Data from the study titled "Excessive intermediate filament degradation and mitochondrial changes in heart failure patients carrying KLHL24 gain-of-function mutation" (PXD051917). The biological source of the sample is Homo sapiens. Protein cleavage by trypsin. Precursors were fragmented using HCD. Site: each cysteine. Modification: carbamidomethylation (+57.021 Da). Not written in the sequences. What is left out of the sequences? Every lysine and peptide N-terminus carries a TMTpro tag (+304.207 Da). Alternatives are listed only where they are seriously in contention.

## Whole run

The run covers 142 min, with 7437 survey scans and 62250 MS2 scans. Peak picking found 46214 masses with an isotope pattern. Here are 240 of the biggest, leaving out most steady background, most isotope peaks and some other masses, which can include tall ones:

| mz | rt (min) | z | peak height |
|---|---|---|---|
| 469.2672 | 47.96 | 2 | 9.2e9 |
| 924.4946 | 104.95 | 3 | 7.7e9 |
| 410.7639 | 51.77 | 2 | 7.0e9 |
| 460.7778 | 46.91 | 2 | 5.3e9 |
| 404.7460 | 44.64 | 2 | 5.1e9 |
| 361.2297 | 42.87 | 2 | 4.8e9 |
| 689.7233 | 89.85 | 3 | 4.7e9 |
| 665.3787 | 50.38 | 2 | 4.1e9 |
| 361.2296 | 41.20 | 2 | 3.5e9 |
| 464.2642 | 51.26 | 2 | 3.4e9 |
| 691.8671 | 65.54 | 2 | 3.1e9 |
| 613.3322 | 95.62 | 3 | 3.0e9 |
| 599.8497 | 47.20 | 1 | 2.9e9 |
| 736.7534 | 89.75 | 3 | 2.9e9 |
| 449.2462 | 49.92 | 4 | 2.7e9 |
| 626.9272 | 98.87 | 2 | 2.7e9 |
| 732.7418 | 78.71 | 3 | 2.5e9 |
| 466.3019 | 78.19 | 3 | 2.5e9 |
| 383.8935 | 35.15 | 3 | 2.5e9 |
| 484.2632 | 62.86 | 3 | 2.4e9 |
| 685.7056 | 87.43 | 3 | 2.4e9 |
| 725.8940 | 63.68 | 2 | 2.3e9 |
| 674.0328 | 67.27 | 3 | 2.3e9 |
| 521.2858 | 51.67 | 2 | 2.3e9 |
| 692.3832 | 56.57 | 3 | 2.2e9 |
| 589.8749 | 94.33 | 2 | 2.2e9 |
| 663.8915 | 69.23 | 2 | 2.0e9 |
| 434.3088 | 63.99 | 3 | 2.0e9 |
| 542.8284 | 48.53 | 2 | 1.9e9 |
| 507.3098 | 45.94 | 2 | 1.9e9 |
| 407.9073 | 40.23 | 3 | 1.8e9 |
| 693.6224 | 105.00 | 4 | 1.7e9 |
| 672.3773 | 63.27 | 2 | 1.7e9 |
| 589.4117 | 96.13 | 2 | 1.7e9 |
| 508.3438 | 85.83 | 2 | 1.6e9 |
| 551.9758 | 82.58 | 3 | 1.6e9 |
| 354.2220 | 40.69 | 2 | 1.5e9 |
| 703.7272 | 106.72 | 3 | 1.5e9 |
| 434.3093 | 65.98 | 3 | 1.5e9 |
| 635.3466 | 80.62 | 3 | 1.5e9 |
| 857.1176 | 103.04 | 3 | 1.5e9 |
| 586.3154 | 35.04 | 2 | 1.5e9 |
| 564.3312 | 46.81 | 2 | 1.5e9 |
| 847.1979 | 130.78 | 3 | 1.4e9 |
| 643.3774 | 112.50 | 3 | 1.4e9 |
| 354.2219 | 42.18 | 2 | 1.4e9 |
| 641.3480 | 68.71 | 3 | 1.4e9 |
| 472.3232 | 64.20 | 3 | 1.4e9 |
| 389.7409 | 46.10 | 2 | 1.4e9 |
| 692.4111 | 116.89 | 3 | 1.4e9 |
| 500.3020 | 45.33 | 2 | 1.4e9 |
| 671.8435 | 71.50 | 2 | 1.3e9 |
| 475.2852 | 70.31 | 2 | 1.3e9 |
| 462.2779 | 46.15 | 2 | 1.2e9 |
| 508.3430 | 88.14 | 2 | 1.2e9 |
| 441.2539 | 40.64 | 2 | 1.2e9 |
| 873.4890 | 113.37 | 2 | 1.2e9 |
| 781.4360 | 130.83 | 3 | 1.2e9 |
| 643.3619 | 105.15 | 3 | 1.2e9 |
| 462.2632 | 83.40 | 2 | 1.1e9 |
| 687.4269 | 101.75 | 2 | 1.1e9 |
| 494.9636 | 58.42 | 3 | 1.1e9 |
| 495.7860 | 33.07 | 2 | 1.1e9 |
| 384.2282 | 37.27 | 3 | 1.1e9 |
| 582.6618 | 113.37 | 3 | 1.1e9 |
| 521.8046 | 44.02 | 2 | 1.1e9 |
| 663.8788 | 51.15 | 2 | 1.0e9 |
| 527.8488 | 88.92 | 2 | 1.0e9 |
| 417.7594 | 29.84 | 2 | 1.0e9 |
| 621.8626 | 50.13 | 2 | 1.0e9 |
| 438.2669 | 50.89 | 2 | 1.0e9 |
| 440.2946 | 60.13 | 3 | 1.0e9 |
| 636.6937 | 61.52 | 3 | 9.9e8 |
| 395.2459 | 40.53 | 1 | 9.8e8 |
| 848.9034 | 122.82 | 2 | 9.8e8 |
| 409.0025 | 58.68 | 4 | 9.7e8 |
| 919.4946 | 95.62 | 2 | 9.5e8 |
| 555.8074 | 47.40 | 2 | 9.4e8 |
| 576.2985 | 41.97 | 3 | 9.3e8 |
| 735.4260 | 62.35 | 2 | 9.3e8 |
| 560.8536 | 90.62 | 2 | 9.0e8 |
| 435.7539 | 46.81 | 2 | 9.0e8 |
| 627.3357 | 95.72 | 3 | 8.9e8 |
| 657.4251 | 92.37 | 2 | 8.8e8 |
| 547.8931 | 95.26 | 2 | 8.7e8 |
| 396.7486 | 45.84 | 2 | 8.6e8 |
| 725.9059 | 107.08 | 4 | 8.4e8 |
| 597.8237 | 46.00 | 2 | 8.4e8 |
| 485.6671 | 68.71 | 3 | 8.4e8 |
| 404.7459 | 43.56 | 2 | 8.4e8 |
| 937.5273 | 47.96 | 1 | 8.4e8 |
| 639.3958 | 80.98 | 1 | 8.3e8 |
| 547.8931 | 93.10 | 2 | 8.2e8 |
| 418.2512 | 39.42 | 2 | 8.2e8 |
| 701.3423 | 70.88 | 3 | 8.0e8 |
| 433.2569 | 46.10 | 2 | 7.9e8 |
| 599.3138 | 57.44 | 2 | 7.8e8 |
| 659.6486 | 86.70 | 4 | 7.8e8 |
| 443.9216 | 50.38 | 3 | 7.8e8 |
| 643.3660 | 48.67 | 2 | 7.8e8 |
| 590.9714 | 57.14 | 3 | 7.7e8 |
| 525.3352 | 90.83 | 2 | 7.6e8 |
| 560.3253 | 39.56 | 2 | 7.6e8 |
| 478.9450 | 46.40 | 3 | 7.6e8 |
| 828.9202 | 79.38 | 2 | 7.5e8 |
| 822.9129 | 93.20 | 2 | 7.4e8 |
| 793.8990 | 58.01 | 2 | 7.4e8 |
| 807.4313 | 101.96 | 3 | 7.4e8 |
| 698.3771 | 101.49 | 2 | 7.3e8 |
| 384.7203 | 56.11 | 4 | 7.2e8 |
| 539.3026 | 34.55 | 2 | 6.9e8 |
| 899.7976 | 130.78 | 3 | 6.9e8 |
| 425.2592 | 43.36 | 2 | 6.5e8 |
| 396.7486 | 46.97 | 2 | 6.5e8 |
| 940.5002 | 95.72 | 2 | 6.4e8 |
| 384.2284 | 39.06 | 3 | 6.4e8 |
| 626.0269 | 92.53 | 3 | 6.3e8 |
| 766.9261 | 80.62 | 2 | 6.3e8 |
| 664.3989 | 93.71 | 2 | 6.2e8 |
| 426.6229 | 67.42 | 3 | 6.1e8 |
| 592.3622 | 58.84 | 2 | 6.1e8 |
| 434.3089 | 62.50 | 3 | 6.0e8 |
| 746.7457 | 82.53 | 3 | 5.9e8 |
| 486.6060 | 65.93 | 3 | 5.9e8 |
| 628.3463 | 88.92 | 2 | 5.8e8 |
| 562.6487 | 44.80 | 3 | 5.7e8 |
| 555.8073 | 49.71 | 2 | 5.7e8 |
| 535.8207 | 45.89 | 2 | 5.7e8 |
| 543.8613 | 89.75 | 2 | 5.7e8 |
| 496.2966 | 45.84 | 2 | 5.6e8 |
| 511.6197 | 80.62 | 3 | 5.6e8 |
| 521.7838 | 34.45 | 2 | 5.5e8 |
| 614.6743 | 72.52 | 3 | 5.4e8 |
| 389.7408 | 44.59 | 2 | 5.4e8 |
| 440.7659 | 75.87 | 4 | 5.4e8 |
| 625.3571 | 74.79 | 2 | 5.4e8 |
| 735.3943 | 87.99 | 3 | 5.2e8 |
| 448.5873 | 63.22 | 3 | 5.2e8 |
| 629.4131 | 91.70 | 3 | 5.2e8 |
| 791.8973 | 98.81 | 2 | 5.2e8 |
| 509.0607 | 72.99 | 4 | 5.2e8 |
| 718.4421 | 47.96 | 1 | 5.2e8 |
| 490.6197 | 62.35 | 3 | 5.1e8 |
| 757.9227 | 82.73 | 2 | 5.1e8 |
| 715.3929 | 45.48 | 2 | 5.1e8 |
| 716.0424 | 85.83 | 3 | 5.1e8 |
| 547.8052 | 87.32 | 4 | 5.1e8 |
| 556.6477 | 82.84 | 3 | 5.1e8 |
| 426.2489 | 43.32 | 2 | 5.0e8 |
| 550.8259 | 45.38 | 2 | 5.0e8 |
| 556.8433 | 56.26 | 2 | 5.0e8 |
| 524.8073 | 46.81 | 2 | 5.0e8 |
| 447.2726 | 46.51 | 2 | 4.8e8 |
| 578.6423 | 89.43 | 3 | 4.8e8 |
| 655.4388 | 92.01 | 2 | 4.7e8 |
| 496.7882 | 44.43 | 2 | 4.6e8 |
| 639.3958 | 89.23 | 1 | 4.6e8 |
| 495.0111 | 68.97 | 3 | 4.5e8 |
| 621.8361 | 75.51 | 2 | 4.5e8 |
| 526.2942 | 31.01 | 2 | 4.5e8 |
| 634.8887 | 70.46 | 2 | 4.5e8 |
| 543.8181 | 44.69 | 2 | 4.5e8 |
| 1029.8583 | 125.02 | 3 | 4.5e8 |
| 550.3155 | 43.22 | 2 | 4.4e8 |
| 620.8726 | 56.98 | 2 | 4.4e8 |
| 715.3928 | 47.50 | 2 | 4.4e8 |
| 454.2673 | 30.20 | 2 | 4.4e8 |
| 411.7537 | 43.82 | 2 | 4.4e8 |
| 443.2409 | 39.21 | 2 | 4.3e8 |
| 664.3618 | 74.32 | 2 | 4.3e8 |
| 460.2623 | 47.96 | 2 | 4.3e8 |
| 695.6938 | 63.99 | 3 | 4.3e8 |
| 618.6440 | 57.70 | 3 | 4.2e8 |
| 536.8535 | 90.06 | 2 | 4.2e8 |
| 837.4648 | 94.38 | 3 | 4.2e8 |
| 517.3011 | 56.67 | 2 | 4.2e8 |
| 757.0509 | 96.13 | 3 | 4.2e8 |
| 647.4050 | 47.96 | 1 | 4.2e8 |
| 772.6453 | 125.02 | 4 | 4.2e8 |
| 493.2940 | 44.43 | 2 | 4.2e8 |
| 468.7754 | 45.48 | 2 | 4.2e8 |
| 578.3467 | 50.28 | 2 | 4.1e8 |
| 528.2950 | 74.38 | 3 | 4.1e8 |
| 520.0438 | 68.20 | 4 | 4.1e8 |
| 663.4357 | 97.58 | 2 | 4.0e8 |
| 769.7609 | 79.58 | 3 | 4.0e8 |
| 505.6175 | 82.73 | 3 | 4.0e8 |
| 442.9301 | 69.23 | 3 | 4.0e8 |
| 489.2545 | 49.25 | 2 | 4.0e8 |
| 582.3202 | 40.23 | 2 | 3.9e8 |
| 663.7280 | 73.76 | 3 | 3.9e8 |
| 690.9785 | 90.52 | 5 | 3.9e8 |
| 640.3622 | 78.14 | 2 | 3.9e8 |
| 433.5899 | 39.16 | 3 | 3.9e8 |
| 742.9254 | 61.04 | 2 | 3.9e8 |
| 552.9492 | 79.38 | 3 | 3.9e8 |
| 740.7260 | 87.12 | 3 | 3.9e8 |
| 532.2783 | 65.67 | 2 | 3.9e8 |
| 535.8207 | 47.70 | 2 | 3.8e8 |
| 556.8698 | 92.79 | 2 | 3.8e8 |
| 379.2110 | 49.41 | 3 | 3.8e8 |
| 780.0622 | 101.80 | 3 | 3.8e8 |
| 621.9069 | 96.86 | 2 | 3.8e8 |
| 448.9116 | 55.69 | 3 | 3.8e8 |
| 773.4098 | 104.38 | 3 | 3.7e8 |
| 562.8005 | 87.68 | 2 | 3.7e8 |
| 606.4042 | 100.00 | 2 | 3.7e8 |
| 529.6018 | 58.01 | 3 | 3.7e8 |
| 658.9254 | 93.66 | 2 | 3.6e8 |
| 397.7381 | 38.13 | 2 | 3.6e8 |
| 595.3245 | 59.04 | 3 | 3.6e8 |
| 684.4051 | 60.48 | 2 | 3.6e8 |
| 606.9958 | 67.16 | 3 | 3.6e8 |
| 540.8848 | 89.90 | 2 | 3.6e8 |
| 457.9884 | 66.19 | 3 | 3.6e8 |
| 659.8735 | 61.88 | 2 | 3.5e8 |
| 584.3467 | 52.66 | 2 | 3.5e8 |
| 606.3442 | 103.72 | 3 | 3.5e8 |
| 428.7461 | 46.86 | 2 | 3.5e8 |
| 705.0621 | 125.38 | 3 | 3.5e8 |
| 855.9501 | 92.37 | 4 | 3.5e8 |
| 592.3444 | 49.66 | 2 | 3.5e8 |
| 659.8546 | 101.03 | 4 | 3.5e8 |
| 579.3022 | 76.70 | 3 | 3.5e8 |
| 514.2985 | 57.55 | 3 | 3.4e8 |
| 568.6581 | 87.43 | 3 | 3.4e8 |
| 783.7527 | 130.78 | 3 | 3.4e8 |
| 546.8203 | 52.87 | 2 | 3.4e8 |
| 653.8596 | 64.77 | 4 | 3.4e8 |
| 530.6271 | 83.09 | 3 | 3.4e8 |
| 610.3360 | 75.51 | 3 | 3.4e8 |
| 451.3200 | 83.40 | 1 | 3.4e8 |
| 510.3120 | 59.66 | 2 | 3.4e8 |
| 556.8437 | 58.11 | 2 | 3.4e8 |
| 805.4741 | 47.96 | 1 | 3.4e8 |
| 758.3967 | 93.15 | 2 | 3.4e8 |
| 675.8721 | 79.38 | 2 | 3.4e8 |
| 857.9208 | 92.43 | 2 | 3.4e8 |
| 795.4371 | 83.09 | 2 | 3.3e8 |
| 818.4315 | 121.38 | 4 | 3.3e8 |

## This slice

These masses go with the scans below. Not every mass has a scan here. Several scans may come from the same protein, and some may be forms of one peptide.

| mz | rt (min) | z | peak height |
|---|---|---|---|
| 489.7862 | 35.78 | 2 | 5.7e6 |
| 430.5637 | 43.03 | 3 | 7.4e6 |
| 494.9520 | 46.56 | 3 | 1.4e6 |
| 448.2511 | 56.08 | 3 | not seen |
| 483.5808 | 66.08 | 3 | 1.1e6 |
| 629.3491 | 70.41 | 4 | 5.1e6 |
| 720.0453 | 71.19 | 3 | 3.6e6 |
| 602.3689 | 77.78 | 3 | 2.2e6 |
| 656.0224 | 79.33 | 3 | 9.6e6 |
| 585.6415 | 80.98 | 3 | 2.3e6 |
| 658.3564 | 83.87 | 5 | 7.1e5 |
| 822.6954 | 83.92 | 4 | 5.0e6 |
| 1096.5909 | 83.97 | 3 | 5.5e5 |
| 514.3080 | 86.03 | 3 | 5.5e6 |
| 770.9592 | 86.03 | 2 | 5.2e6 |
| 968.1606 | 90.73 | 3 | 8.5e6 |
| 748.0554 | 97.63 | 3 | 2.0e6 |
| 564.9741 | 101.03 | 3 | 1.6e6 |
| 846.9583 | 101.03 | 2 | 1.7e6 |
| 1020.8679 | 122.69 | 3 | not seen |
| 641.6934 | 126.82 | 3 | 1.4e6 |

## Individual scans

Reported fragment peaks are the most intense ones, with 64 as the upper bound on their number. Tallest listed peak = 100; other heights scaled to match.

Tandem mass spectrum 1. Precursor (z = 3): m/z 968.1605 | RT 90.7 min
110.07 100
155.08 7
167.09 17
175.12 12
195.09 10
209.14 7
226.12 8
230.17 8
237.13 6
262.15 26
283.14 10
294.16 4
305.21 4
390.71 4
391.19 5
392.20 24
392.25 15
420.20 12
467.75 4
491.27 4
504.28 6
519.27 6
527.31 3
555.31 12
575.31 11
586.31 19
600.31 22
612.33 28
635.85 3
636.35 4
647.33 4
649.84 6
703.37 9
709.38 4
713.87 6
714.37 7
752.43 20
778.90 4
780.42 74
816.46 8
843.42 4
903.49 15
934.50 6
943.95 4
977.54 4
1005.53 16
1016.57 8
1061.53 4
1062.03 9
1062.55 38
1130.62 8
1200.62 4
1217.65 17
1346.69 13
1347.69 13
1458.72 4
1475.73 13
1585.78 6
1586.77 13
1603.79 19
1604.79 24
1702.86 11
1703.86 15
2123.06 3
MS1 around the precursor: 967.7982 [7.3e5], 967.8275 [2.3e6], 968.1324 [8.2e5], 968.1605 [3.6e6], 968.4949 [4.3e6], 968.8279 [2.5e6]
Peptide: none found

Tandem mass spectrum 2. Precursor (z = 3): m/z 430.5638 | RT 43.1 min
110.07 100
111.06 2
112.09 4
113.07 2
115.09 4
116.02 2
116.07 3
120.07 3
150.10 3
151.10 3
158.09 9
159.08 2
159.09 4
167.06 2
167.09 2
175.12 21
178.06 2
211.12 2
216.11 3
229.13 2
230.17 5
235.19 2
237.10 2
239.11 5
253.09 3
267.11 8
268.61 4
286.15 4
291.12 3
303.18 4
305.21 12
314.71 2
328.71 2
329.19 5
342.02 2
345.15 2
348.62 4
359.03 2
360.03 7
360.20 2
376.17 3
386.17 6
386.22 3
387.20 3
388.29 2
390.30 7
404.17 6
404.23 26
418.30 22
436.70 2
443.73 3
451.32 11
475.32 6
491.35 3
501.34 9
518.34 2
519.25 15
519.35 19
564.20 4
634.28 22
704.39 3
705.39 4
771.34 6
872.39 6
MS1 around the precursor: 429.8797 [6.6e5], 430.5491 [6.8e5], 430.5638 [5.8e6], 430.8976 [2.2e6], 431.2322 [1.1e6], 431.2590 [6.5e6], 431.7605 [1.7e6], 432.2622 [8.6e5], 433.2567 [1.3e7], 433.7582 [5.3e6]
Peptide: LTHDDTGAR, probability 99%
Labelled peaks: 175.12 y(1), 303.18 y(3), 404.23 y(4), 519.25 y(5), 634.28 y(6), 771.34 y(7), 386.17 y(7)++, 872.39 y(8), 436.70 y(8)++, 418.30 b(1), 519.35 b(2), 328.71 b(3)++, 386.22 b(4)++, 443.73 b(5)++, 158.09 y(1)-NH3, 229.13 y(2)-NH3, 286.15 y(3)-NH3, 387.20 y(4)-NH3, 501.34 b(2)-H2O, 390.30 a(1), 491.35 a(2), 159.08 TG internal, 211.12 TH-CO internal, 239.11 TH internal, 253.09 HD internal, 110.07 imm. H, 112.09 imm. R-NH3, 305.21 whole tag

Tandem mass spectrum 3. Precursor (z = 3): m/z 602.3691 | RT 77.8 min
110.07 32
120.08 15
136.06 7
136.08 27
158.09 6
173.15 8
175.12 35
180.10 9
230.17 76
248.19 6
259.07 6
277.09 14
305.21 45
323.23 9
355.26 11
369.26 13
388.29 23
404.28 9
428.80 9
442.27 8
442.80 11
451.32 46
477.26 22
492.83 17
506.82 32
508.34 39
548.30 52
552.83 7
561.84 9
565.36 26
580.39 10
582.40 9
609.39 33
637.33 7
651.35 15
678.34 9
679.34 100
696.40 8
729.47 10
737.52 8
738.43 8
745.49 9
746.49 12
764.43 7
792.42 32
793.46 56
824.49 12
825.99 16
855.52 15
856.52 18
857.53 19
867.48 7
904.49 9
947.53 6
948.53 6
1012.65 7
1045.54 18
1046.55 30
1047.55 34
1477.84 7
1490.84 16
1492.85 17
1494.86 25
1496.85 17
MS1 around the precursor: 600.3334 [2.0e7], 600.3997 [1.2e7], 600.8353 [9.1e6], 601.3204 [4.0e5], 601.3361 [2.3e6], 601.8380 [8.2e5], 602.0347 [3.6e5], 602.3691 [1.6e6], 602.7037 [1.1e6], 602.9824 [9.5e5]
Peptide: KFQPMNK, probability 99%
Labelled peaks: 451.32 y(1), 565.36 y(2), 696.40 y(3), 793.46 y(4), 737.52 b(1), 369.26 b(1)++, 442.80 b(2)++, 1012.65 b(3), 506.82 b(3)++, 904.49 y(5)-NH3, 120.08 imm. F, 305.21 whole tag
Probable co-eluting peptide: GDAMIM[Oxidation]EETGK (3+, m/z 602.65): 477.26 b(2), 508.34 y(2), 548.30 b(3), 609.39 y(3), 679.34 b(4), 738.43 y(4), 792.42 b(5), 867.48 y(5)

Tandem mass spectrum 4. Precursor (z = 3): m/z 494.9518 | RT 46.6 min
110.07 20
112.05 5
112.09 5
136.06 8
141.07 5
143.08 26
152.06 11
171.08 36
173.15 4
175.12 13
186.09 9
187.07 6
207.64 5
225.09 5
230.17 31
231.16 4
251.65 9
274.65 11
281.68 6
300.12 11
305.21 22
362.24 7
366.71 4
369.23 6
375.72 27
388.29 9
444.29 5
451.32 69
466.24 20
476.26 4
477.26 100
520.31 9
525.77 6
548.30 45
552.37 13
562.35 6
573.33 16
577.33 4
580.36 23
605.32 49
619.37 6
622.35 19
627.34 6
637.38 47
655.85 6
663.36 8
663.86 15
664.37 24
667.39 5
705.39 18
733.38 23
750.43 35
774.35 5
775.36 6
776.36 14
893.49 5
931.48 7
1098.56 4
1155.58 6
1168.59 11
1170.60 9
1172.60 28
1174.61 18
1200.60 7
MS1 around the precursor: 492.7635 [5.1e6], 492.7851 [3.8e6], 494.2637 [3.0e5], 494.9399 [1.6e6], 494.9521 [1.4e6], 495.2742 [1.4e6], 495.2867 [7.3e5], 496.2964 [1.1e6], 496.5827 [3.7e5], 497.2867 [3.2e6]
Peptide: REPEDTK, probability 90%
Labelled peaks: 451.32 y(1), 552.37 y(2), 667.39 y(3), 893.49 y(5), 231.16 b(1)++, 931.48 b(5), 466.24 b(5)++, 573.33 b(2)-NH3, 112.09 imm. R-NH3, 305.21 whole tag

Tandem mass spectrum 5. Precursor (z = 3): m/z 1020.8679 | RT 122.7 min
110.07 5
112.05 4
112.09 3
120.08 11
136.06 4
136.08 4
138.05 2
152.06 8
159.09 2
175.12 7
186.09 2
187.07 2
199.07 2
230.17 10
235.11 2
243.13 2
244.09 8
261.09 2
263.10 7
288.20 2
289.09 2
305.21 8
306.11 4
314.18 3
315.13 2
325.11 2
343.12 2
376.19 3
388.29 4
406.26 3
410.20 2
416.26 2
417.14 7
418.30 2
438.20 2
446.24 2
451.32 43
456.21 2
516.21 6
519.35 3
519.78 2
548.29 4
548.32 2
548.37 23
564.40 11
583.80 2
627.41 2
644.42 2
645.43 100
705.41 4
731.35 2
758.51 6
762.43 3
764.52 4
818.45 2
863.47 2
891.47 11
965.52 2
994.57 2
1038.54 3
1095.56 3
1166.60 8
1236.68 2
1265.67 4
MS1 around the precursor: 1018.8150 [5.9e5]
Peptide: TLGEGEFGAVMEGQLNQDDSILK with an M+1 precursor, probability 99%
Labelled peaks: 451.32 y(1), 564.40 y(2), 764.52 y(4), 994.57 y(6), 1236.68 y(8), 406.26 b(1), 519.35 b(2), 705.41 b(4), 762.43 b(5), 891.47 b(6), 1038.54 b(7), 1095.56 b(8), 1166.60 b(9), 1265.67 b(10), 548.37 a(3), 863.47 a(6), 244.09 GEG internal, 315.13 EGQ internal, 120.08 imm. F, 305.21 whole tag

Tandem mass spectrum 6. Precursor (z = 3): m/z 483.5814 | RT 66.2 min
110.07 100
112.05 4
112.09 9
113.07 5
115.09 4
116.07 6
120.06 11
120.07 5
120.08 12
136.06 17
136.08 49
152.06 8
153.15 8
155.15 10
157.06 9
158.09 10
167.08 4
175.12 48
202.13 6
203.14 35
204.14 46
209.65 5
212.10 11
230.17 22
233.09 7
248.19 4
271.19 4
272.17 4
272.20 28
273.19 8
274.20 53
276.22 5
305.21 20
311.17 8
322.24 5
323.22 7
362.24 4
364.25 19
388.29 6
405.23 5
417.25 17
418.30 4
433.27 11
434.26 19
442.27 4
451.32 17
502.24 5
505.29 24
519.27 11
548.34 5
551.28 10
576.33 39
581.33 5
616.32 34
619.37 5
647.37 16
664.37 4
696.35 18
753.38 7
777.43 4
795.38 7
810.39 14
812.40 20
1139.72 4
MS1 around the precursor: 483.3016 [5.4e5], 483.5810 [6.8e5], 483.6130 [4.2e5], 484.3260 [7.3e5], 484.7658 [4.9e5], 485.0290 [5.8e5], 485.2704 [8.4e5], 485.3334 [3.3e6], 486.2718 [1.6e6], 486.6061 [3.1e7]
Peptide: EFDHPNVMR, probability 99%
Labelled peaks: 175.12 y(1), 405.23 y(3), 519.27 y(4), 616.32 y(5), 753.38 y(6), 434.26 b(1), 581.33 b(2), 696.35 b(3), 158.09 y(1)-NH3, 502.24 y(4)-NH3, 311.17 PNV internal, 110.07 imm. H, 112.09 imm. R-NH3, 120.08 imm. F, 305.21 whole tag

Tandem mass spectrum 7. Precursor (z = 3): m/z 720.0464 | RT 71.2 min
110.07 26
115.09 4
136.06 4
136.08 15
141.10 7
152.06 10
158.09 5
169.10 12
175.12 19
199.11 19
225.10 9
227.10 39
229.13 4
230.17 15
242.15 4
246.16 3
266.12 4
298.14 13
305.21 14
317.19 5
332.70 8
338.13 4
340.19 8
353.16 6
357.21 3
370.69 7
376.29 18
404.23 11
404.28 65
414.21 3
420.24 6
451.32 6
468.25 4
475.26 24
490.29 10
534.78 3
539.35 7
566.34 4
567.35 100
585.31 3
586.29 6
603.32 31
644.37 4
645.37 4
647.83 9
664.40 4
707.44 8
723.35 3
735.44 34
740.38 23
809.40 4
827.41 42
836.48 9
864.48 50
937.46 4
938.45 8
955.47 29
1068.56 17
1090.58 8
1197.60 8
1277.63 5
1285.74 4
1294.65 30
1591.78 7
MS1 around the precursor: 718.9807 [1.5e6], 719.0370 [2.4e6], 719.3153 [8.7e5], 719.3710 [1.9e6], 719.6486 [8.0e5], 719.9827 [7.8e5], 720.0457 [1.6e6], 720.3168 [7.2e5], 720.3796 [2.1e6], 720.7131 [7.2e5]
Peptide: VYPAEPELQSHQASAAR, probability 99%
Labelled peaks: 175.12 y(1), 246.16 y(2), 317.19 y(3), 404.23 y(4), 475.26 y(5), 603.32 y(6), 740.38 y(7), 370.69 y(7)++, 827.41 y(8), 414.21 y(8)++, 955.47 y(9), 1068.56 y(10), 534.78 y(10)++, 1197.60 y(11), 1294.65 y(12), 647.83 y(12)++, 1591.78 y(15), 404.28 b(1), 567.35 b(2), 664.40 b(3), 735.44 b(4), 864.48 b(5), 1090.58 b(7), 158.09 y(1)-NH3, 229.13 y(2)-NH3, 585.31 y(6)-H2O, 586.29 y(6)-NH3, 723.35 y(7)-NH3, 809.40 y(8)-H2O, 937.46 y(9)-H2O, 938.45 y(9)-NH3, 1277.63 y(12)-NH3, 376.29 a(1), 539.35 a(2), 707.44 a(4), 836.48 a(5), 141.10 PA-CO internal, 169.10 PA internal, 199.11 EP-CO internal, 225.10 SH internal, 227.10 EP internal, 242.15 LQ internal, 266.12 HQ internal, 298.14 PAE internal, 340.19 PEL internal, 353.16 QSH internal, 468.25 PELQ internal, 110.07 imm. H, 136.08 imm. Y, 305.21 whole tag

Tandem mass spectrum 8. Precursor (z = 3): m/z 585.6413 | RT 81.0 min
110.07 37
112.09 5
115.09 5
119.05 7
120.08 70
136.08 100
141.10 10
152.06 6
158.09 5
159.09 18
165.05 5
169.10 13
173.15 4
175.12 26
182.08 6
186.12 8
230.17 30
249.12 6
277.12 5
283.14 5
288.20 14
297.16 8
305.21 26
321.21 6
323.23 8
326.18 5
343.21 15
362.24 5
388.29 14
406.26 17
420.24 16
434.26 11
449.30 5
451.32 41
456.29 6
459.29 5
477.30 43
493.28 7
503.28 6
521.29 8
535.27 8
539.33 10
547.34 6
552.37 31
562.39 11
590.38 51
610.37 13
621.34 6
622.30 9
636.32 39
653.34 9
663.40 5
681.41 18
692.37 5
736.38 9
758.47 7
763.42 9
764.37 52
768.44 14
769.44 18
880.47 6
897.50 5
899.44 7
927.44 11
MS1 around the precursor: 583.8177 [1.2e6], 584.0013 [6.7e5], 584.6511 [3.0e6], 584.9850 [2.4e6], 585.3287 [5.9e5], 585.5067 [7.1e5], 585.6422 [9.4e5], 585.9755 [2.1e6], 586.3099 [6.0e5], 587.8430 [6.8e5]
Peptide: DTDQYFETK, probability 99%
Labelled peaks: 451.32 y(1), 552.37 y(2), 681.41 y(3), 420.24 b(1), 521.29 b(2), 636.32 b(3), 764.37 b(4), 927.44 b(5), 663.40 y(3)-H2O, 503.28 b(2)-H2O, 736.38 a(4), 899.44 a(5), 120.08 imm. F, 136.08 imm. Y, 305.21 whole tag

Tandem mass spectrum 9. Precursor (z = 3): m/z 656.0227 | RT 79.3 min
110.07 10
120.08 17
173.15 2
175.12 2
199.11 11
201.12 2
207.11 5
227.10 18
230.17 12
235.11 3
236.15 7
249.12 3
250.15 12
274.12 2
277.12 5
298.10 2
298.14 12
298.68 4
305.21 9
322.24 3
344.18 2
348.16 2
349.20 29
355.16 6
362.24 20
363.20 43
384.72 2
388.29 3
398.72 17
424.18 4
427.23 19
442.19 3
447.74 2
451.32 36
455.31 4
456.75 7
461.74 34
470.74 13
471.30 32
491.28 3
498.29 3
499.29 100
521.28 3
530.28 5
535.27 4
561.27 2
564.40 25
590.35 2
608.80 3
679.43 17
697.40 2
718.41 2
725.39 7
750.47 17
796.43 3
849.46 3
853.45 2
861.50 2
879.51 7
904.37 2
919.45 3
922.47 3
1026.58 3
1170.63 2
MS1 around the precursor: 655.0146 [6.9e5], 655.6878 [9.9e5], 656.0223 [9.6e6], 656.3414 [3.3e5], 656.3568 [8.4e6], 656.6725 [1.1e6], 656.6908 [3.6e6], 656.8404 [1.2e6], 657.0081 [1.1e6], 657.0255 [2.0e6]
Peptide: GHPEAGSFEADLK, probability 99%
Labelled peaks: 451.32 y(1), 564.40 y(2), 679.43 y(3), 750.47 y(4), 879.51 y(5), 1026.58 y(6), 1170.63 y(8), 362.24 b(1), 499.29 b(2), 250.15 b(2)++, 298.68 b(3)++, 725.39 b(4), 363.20 b(4)++, 796.43 b(5), 398.72 b(5)++, 853.45 b(6), 427.23 b(6)++, 470.74 b(7)++, 608.80 b(9)++, 861.50 y(5)-H2O, 922.47 b(7)-H2O, 461.74 b(7)-H2O++, 535.27 b(8)-H2O++, 471.30 a(2), 697.40 a(4), 199.11 PE-CO internal, 207.11 SF-CO internal, 227.10 PE internal, 235.11 SF internal, 249.12 FE-CO internal, 277.12 FE internal, 298.14 PEA internal, 348.16 FEA internal, 355.16 PEAG internal, 442.19 PEAGS internal, 110.07 imm. H, 120.08 imm. F, 305.21 whole tag

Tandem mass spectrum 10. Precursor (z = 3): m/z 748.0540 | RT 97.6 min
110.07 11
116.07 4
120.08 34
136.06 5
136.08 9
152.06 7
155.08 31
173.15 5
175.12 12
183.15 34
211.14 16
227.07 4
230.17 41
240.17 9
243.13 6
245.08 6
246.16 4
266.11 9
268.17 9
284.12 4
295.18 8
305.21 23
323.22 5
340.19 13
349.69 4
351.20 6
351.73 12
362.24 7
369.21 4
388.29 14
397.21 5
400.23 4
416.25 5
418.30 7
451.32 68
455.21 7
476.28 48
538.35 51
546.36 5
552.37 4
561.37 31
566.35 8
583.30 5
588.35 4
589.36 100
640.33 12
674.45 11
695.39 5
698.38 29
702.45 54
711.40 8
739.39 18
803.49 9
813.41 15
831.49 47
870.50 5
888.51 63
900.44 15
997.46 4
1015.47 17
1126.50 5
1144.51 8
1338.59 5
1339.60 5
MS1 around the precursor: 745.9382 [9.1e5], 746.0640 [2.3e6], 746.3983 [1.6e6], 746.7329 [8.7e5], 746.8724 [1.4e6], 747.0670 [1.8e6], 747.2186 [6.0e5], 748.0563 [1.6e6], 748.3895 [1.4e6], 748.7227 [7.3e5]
Peptide: GNLLEGPLEDSDCSK, probability 99%
Labelled peaks: 451.32 y(1), 538.35 y(2), 698.38 y(3), 349.69 y(3)++, 813.41 y(4), 900.44 y(5), 1015.47 y(6), 1144.51 y(7), 362.24 b(1), 476.28 b(2), 589.36 b(3), 702.45 b(4), 831.49 b(5), 888.51 b(6), 997.46 y(6)-H2O, 1126.50 y(7)-H2O, 870.50 b(6)-H2O, 561.37 a(3), 674.45 a(4), 803.49 a(5), 155.08 GP internal, 183.15 PL-CO internal, 211.14 PL internal, 227.07 ED-H2O internal, 243.13 LE internal, 245.08 ED internal, 266.11 EGP-H2O internal, 268.17 GPL internal, 284.12 EGP internal, 340.19 PLE internal, 397.21 LEGP internal, 455.21 PLED internal, 305.21 whole tag

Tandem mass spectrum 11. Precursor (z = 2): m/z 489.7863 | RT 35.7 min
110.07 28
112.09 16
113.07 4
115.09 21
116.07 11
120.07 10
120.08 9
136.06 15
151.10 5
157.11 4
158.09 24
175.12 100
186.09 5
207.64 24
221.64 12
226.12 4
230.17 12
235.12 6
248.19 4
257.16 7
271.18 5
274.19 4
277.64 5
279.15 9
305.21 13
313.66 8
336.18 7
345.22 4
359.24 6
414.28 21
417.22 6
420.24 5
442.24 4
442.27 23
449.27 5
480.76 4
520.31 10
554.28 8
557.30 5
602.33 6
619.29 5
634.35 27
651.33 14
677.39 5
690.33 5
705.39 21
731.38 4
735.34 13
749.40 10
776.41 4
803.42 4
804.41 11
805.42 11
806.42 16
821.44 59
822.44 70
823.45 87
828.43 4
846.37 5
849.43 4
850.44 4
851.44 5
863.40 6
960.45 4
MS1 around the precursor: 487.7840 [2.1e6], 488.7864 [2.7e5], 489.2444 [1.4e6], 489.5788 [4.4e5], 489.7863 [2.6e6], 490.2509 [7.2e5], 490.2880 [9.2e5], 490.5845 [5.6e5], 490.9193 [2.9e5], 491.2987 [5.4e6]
Peptide: GSANAVR, probability 98%
Labelled peaks: 175.12 y(1), 274.19 y(2), 345.22 y(3), 449.27 b(2), 520.31 b(3), 634.35 b(4), 705.39 b(5), 157.11 y(1)-H2O, 158.09 y(1)-NH3, 257.16 y(2)-NH3, 442.24 y(4)-NH3, 677.39 a(5), 112.09 imm. R-NH3, 305.21 whole tag

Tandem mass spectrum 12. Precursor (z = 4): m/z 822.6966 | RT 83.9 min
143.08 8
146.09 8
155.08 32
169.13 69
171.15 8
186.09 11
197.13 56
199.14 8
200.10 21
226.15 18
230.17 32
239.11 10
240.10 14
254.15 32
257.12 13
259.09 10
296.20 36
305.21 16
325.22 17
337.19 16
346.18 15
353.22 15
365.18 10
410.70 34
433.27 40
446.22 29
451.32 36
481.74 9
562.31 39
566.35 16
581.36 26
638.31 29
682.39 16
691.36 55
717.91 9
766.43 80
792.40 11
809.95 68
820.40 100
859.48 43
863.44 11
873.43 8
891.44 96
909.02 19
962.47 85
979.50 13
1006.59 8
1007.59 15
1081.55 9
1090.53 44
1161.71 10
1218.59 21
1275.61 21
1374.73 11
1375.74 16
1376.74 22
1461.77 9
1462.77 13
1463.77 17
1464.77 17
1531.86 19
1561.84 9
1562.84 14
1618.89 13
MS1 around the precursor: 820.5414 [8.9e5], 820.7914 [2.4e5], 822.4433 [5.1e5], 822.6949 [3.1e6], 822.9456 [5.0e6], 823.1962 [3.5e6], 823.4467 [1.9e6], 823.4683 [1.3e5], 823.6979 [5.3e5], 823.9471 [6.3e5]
Peptide: QEEEAAQQGPVVVSPASDYKDK, probability 99%
Labelled peaks: 451.32 y(1), 566.35 y(2), 1161.71 y(4), 581.36 y(4)++, 682.39 y(6)++, 717.91 y(7)++, 1531.86 y(8), 766.43 y(8)++, 1618.89 y(9), 809.95 y(9)++, 859.48 y(10)++, 909.02 y(11)++, 433.27 b(1), 562.31 b(2), 691.36 b(3), 820.40 b(4), 891.44 b(5), 962.47 b(6), 1090.53 b(7), 1218.59 b(8), 1275.61 b(9), 873.43 b(5)-H2O, 792.40 a(4), 863.44 a(5), 143.08 AA internal, 155.08 GP internal, 169.13 PV-CO internal, 171.15 VV-CO internal, 186.09 QG internal, 197.13 PV internal, 199.14 VV internal, 200.10 AQ internal, 254.15 GPV internal, 257.12 QQ internal, 259.09 EE internal, 296.20 PVV internal, 353.22 GPVV internal, 305.21 whole tag

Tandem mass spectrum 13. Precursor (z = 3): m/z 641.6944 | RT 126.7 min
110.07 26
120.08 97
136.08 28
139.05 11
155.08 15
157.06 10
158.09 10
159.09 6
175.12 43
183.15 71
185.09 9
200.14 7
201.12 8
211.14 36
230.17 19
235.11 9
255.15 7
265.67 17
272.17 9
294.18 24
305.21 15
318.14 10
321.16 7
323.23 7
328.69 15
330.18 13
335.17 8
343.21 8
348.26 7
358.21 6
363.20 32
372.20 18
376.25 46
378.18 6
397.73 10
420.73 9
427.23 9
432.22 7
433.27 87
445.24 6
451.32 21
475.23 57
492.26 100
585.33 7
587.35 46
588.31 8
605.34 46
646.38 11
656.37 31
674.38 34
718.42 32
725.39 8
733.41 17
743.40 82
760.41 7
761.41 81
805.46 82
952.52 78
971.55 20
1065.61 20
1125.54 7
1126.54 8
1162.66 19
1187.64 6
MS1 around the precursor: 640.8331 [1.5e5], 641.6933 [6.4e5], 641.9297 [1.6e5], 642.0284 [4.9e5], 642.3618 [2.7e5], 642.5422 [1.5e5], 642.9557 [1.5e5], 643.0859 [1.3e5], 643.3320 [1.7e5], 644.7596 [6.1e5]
Peptide: AGPGSSPLFSLLPGYR, probability 99%
Labelled peaks: 175.12 y(1), 492.26 y(4), 605.34 y(5), 718.42 y(6), 805.46 y(7), 952.52 y(8), 1065.61 y(9), 1162.66 y(10), 376.25 b(1), 433.27 b(2), 587.35 b(4), 674.38 b(5), 761.41 b(6), 971.55 b(8), 158.09 y(1)-NH3, 321.16 y(2)-NH3, 378.18 y(3)-NH3, 475.23 y(4)-NH3, 588.31 y(5)-NH3, 656.37 b(5)-H2O, 743.40 b(6)-H2O, 1187.64 b(10)-H2O, 348.26 a(1), 646.38 a(5), 733.41 a(6), 155.08 GP internal, 183.15 PL-CO internal, 185.09 SP internal, 201.12 SL internal, 211.14 PL internal, 235.11 FS internal, 318.14 PGY internal, 358.21 PLF internal, 445.24 SPLF internal, 120.08 imm. F, 136.08 imm. Y, 305.21 whole tag

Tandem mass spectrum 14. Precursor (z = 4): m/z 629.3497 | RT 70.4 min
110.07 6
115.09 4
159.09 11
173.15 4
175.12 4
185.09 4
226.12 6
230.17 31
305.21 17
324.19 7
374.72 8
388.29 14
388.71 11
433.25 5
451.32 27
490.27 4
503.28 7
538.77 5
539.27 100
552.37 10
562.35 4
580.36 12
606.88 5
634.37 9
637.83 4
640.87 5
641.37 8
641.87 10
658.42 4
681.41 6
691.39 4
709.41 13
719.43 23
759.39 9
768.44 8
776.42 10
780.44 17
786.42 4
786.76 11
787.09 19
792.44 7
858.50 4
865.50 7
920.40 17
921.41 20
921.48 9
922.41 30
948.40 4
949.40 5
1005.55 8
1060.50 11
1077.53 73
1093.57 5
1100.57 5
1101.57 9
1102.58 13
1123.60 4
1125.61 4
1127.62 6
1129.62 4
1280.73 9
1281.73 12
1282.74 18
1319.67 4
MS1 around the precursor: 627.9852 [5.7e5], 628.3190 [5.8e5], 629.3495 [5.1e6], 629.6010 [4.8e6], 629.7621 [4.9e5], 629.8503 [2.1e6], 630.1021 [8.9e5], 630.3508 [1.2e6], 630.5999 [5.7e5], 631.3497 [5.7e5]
Peptide: RGEEWDPQKAEEK, probability 99%
Labelled peaks: 451.32 y(1), 580.36 y(2), 709.41 y(3), 780.44 y(4), 606.88 y(5)++, 719.43 y(7)++, 324.19 b(3)++, 776.42 b(4), 388.71 b(4)++, 1077.53 b(6), 539.27 b(6)++, 562.35 y(2)-H2O, 691.39 y(3)-H2O, 759.39 b(4)-NH3, 1060.50 b(6)-NH3, 226.12 PQ internal, 658.42 PQK internal, 858.50 PQKAE internal, 159.09 imm. W, 305.21 whole tag

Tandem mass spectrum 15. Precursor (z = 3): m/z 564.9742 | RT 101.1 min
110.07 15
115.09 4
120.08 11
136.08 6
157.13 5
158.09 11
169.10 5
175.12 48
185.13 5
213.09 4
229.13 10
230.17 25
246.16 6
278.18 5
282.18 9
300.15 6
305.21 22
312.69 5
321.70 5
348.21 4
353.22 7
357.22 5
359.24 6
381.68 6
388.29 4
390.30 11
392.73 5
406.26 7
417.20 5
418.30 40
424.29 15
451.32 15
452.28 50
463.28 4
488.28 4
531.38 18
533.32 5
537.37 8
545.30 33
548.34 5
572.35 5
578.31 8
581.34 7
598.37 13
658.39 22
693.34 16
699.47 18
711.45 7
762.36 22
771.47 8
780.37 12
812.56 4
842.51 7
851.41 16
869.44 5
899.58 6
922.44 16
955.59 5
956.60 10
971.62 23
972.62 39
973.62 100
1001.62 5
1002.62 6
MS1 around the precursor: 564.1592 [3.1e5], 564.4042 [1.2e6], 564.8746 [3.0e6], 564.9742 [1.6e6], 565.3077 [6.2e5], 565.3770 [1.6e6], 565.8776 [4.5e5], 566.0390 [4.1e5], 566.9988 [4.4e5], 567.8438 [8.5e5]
Peptide: TGDDSAALLGELAR, probability 99%
Labelled peaks: 175.12 y(1), 246.16 y(2), 359.24 y(3), 488.28 y(4), 545.30 y(5), 658.39 y(6), 771.47 y(7), 842.51 y(8), 406.26 b(1), 463.28 b(2), 578.31 b(3), 693.34 b(4), 780.37 b(5), 851.41 b(6), 922.44 b(7), 158.09 y(1)-NH3, 229.13 y(2)-NH3, 762.36 b(5)-H2O, 300.15 LGE internal, 305.21 whole tag
Probable co-eluting peptide: LLPALAAR (2+, m/z 564.88): 531.38 b(2), 598.37 y(6), 699.47 b(4), 711.45 y(7), 812.56 b(5)

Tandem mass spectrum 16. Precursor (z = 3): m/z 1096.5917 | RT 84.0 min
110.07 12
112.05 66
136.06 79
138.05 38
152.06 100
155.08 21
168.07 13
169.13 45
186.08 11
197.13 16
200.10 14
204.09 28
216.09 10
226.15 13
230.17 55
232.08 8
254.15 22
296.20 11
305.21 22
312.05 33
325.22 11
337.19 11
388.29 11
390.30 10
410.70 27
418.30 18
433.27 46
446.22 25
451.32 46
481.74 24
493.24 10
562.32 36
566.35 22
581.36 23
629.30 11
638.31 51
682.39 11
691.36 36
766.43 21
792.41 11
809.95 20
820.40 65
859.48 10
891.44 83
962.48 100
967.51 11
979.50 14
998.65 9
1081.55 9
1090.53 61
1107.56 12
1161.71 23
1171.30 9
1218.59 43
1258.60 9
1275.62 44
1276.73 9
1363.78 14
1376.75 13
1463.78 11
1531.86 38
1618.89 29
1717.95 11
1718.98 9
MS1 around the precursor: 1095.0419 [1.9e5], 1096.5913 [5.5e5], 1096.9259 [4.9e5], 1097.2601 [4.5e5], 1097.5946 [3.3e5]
Same neutral mass as scan 12, at another charge and at about the same time. The peaks in common include scan 12's y(4), y(4)++, y(6)++, y(8), y(8)++, y(9), y(9)++ and y(10)++.
Peptide: QEEEAAQQGPVVVSPASDYKDK, probability 99%
Labelled peaks: 451.32 y(1), 566.35 y(2), 998.65 y(3), 1161.71 y(4), 581.36 y(4)++, 1276.73 y(5), 1363.78 y(6), 682.39 y(6)++, 1531.86 y(8), 766.43 y(8)++, 1618.89 y(9), 809.95 y(9)++, 1717.95 y(10), 859.48 y(10)++, 433.27 b(1), 562.32 b(2), 691.36 b(3), 820.40 b(4), 891.44 b(5), 962.48 b(6), 1090.53 b(7), 1218.59 b(8), 1275.62 b(9), 1258.60 b(9)-NH3, 792.41 a(4), 155.08 GP internal, 169.13 PV-CO internal, 197.13 PV internal, 200.10 AQ internal, 254.15 GPV internal, 296.20 PVV internal, 305.21 whole tag

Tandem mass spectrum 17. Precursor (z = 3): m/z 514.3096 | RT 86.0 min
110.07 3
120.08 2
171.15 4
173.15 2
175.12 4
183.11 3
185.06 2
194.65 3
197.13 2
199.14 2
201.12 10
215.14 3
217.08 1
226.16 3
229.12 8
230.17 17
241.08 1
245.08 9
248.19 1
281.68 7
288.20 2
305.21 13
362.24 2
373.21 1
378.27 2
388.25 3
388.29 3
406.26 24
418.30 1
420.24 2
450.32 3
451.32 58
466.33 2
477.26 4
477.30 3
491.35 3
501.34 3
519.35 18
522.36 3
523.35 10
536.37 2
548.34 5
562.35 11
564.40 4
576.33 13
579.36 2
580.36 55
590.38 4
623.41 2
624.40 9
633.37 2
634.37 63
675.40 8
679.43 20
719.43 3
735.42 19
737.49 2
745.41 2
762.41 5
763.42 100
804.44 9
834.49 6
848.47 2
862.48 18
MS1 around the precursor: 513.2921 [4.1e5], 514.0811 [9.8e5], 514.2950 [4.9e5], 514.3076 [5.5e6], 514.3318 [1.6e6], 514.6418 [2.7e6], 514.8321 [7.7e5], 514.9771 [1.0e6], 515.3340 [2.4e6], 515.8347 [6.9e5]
Peptide: TIDEVVEK, probability 99%
Labelled peaks: 451.32 y(1), 226.16 y(1)++, 580.36 y(2), 679.43 y(3), 406.26 b(1), 519.35 b(2), 634.37 b(3), 763.42 b(4), 862.48 b(5), 562.35 y(2)-H2O, 281.68 y(2)-H2O++, 501.34 b(2)-H2O, 745.41 b(4)-H2O, 378.27 a(1), 491.35 a(2), 735.42 a(4), 834.49 a(5), 171.15 VV-CO internal, 199.14 VV internal, 201.12 ID-CO internal, 217.08 DE-CO internal, 229.12 ID internal, 245.08 DE internal, 305.21 whole tag

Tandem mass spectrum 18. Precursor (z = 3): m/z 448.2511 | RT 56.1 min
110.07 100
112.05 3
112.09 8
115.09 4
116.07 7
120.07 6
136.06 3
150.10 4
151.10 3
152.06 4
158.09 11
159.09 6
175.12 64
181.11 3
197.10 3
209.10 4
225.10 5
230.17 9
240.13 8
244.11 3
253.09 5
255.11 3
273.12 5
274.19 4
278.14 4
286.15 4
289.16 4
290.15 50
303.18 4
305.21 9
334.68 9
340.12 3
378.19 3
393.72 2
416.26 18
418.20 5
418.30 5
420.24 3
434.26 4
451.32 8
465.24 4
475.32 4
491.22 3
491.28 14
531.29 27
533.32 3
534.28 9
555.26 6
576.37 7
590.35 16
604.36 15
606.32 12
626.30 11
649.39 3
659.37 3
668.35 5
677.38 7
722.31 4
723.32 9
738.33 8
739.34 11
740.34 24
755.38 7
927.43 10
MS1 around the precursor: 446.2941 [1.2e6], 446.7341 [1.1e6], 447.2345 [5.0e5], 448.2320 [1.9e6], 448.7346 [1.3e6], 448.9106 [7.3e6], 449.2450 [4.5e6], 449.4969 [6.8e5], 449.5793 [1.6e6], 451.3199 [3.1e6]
Peptide: EGLIAHENR, probability 99%
Labelled peaks: 175.12 y(1), 289.16 y(2), 418.20 y(3), 555.26 y(4), 278.14 y(4)++, 626.30 y(5), 434.26 b(1), 491.28 b(2), 604.36 b(3), 158.09 y(1)-NH3, 576.37 a(3), 110.07 imm. H, 112.09 imm. R-NH3, 305.21 whole tag
Probable co-eluting peptide: LGDSHDLQR (3+, m/z 448.91): 303.18 y(2), 416.26 y(3), 475.32 b(2), 531.29 y(4), 590.35 b(3), 668.35 y(5), 677.38 b(4), 755.38 y(6), 927.43 y(8)

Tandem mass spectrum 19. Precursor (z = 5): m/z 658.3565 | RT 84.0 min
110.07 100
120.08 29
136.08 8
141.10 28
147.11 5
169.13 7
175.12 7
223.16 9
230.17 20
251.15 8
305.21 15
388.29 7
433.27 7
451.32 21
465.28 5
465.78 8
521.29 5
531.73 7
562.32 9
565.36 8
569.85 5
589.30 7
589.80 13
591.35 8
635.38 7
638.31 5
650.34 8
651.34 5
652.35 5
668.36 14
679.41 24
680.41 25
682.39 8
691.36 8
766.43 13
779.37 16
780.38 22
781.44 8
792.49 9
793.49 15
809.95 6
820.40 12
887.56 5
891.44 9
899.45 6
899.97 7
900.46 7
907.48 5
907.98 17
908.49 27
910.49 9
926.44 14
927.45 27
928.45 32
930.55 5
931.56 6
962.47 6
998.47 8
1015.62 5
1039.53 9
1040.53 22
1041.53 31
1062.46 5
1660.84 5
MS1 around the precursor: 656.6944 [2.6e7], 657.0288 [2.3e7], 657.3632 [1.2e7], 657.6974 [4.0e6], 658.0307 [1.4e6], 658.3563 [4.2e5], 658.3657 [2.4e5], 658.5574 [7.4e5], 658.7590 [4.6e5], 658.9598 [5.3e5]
The same neutral mass as scan 16, at another charge and at about the same time. Recurring here: scan 16's b(3), b(4), b(5), b(6), y(1), y(6)++, y(8)++ and y(9)++.
Peptide: QEEEAAQQGPVVVSPASDYKDK, probability 90%
Labelled peaks: 451.32 y(1), 682.39 y(6)++, 766.43 y(8)++, 809.95 y(9)++, 433.27 b(1), 562.32 b(2), 691.36 b(3), 820.40 b(4), 891.44 b(5), 962.47 b(6), 136.08 imm. Y, 305.21 whole tag
Probable co-eluting peptide: FESLEPEM[Oxidation]NNQASR (3+, m/z 657.99): 175.12 y(1), 668.36 b(3), 781.44 b(4), 910.49 b(5), 1062.46 y(9)

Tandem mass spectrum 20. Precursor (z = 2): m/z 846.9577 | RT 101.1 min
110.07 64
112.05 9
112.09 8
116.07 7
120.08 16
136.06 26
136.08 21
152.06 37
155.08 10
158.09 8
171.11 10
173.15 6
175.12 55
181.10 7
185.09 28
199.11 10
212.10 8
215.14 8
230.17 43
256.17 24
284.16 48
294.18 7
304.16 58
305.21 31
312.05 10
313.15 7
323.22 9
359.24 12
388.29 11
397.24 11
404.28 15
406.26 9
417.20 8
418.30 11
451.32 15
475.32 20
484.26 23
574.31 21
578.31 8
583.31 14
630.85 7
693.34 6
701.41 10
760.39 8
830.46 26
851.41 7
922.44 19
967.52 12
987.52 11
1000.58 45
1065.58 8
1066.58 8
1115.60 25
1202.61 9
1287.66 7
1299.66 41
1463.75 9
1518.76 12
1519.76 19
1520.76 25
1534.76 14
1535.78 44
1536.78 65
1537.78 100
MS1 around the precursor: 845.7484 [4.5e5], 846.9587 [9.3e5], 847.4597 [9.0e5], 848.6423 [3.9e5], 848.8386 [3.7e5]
Same neutral mass as scan 15, at another charge and at about the same time. Recurring here: scan 15's b(1), b(3), b(4), b(6), b(7), y(1) and y(3).
Peptide: TGDDSAALLGELAR, probability 99%
Labelled peaks: 175.12 y(1), 359.24 y(3), 1000.58 y(10), 1115.60 y(11), 1287.66 y(13), 406.26 b(1), 578.31 b(3), 693.34 b(4), 851.41 b(6), 922.44 b(7), 158.09 y(1)-NH3, 112.09 imm. R-NH3, 305.21 whole tag

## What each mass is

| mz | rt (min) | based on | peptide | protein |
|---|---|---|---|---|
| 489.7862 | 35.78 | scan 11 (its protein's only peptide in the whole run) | GSANAVR | TIMM17B (rests on one peptide) |
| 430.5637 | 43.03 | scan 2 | LTHDDTGAR | PITRM1 |
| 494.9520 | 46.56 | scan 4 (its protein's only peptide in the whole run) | REPEDTK | PPWD1 (rests on one peptide) |
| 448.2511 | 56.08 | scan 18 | EGLIAHENR | CRYBG3 |
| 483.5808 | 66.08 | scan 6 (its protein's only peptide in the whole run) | EFDHPNVMR | AXL (rests on one peptide) |
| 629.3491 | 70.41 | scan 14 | RGEEWDPQKAEEK | SPAG7 |
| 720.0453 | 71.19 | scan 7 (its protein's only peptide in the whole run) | VYPAEPELQSHQASAAR | ACAD10 (rests on one peptide) |
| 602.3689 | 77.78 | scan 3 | KFQPMNK | SPAG7 |
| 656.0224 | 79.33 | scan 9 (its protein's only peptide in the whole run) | GHPEAGSFEADLK | MTHFR (rests on one peptide) |
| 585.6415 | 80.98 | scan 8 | DTDQYFETK | CRYBG3 |
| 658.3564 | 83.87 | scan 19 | QEEEAAQQGPVVVSPASDYKDK | SPAG7 |
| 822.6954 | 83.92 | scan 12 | QEEEAAQQGPVVVSPASDYKDK | SPAG7 |
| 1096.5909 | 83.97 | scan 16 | QEEEAAQQGPVVVSPASDYKDK | SPAG7 |
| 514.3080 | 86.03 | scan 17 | TIDEVVEK | PITRM1 |
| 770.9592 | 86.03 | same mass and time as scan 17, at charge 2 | TIDEVVEK | PITRM1 |
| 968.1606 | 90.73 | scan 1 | no label | - |
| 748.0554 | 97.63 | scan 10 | GNLLEGPLEDSDCSK | CRYBG3 |
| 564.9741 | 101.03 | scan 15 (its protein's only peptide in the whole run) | TGDDSAALLGELAR | TMEM102 (rests on one peptide) |
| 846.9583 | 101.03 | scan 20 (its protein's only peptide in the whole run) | TGDDSAALLGELAR | TMEM102 (rests on one peptide) |
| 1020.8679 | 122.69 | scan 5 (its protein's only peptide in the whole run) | TLGEGEFGAVMEGQLNQDDSILK with an M+1 precursor | AXL (rests on one peptide) |
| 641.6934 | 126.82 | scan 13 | AGPGSSPLFSLLPGYR | SMG9 |

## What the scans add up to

- Scans 2 and 17: 2 peptides of Presequence protease, mitochondrial (PITRM1, Q5JRX3). These scans cover residues 67-75 and 411-418 of its 1037 residues.
- Scans 3, 12, 14, 16 and 19: 3 peptides of Sperm-associated antigen 7 (SPAG7, O75391). These scans cover residues 69-75, 123-135 and 145-166 of its 227 residues.
- Scans 5 and 6: 2 peptides of Tyrosine-protein kinase receptor UFO (AXL, P30530). These scans cover residues 541-563 and 591-599 of its 894 residues.
- Scans 8, 10 and 18: 3 peptides of Very large A-kinase anchor protein (CRYBG3, Q68DQ2). These scans cover residues 294-308, 558-566 and 1916-1924 of its 2970 residues.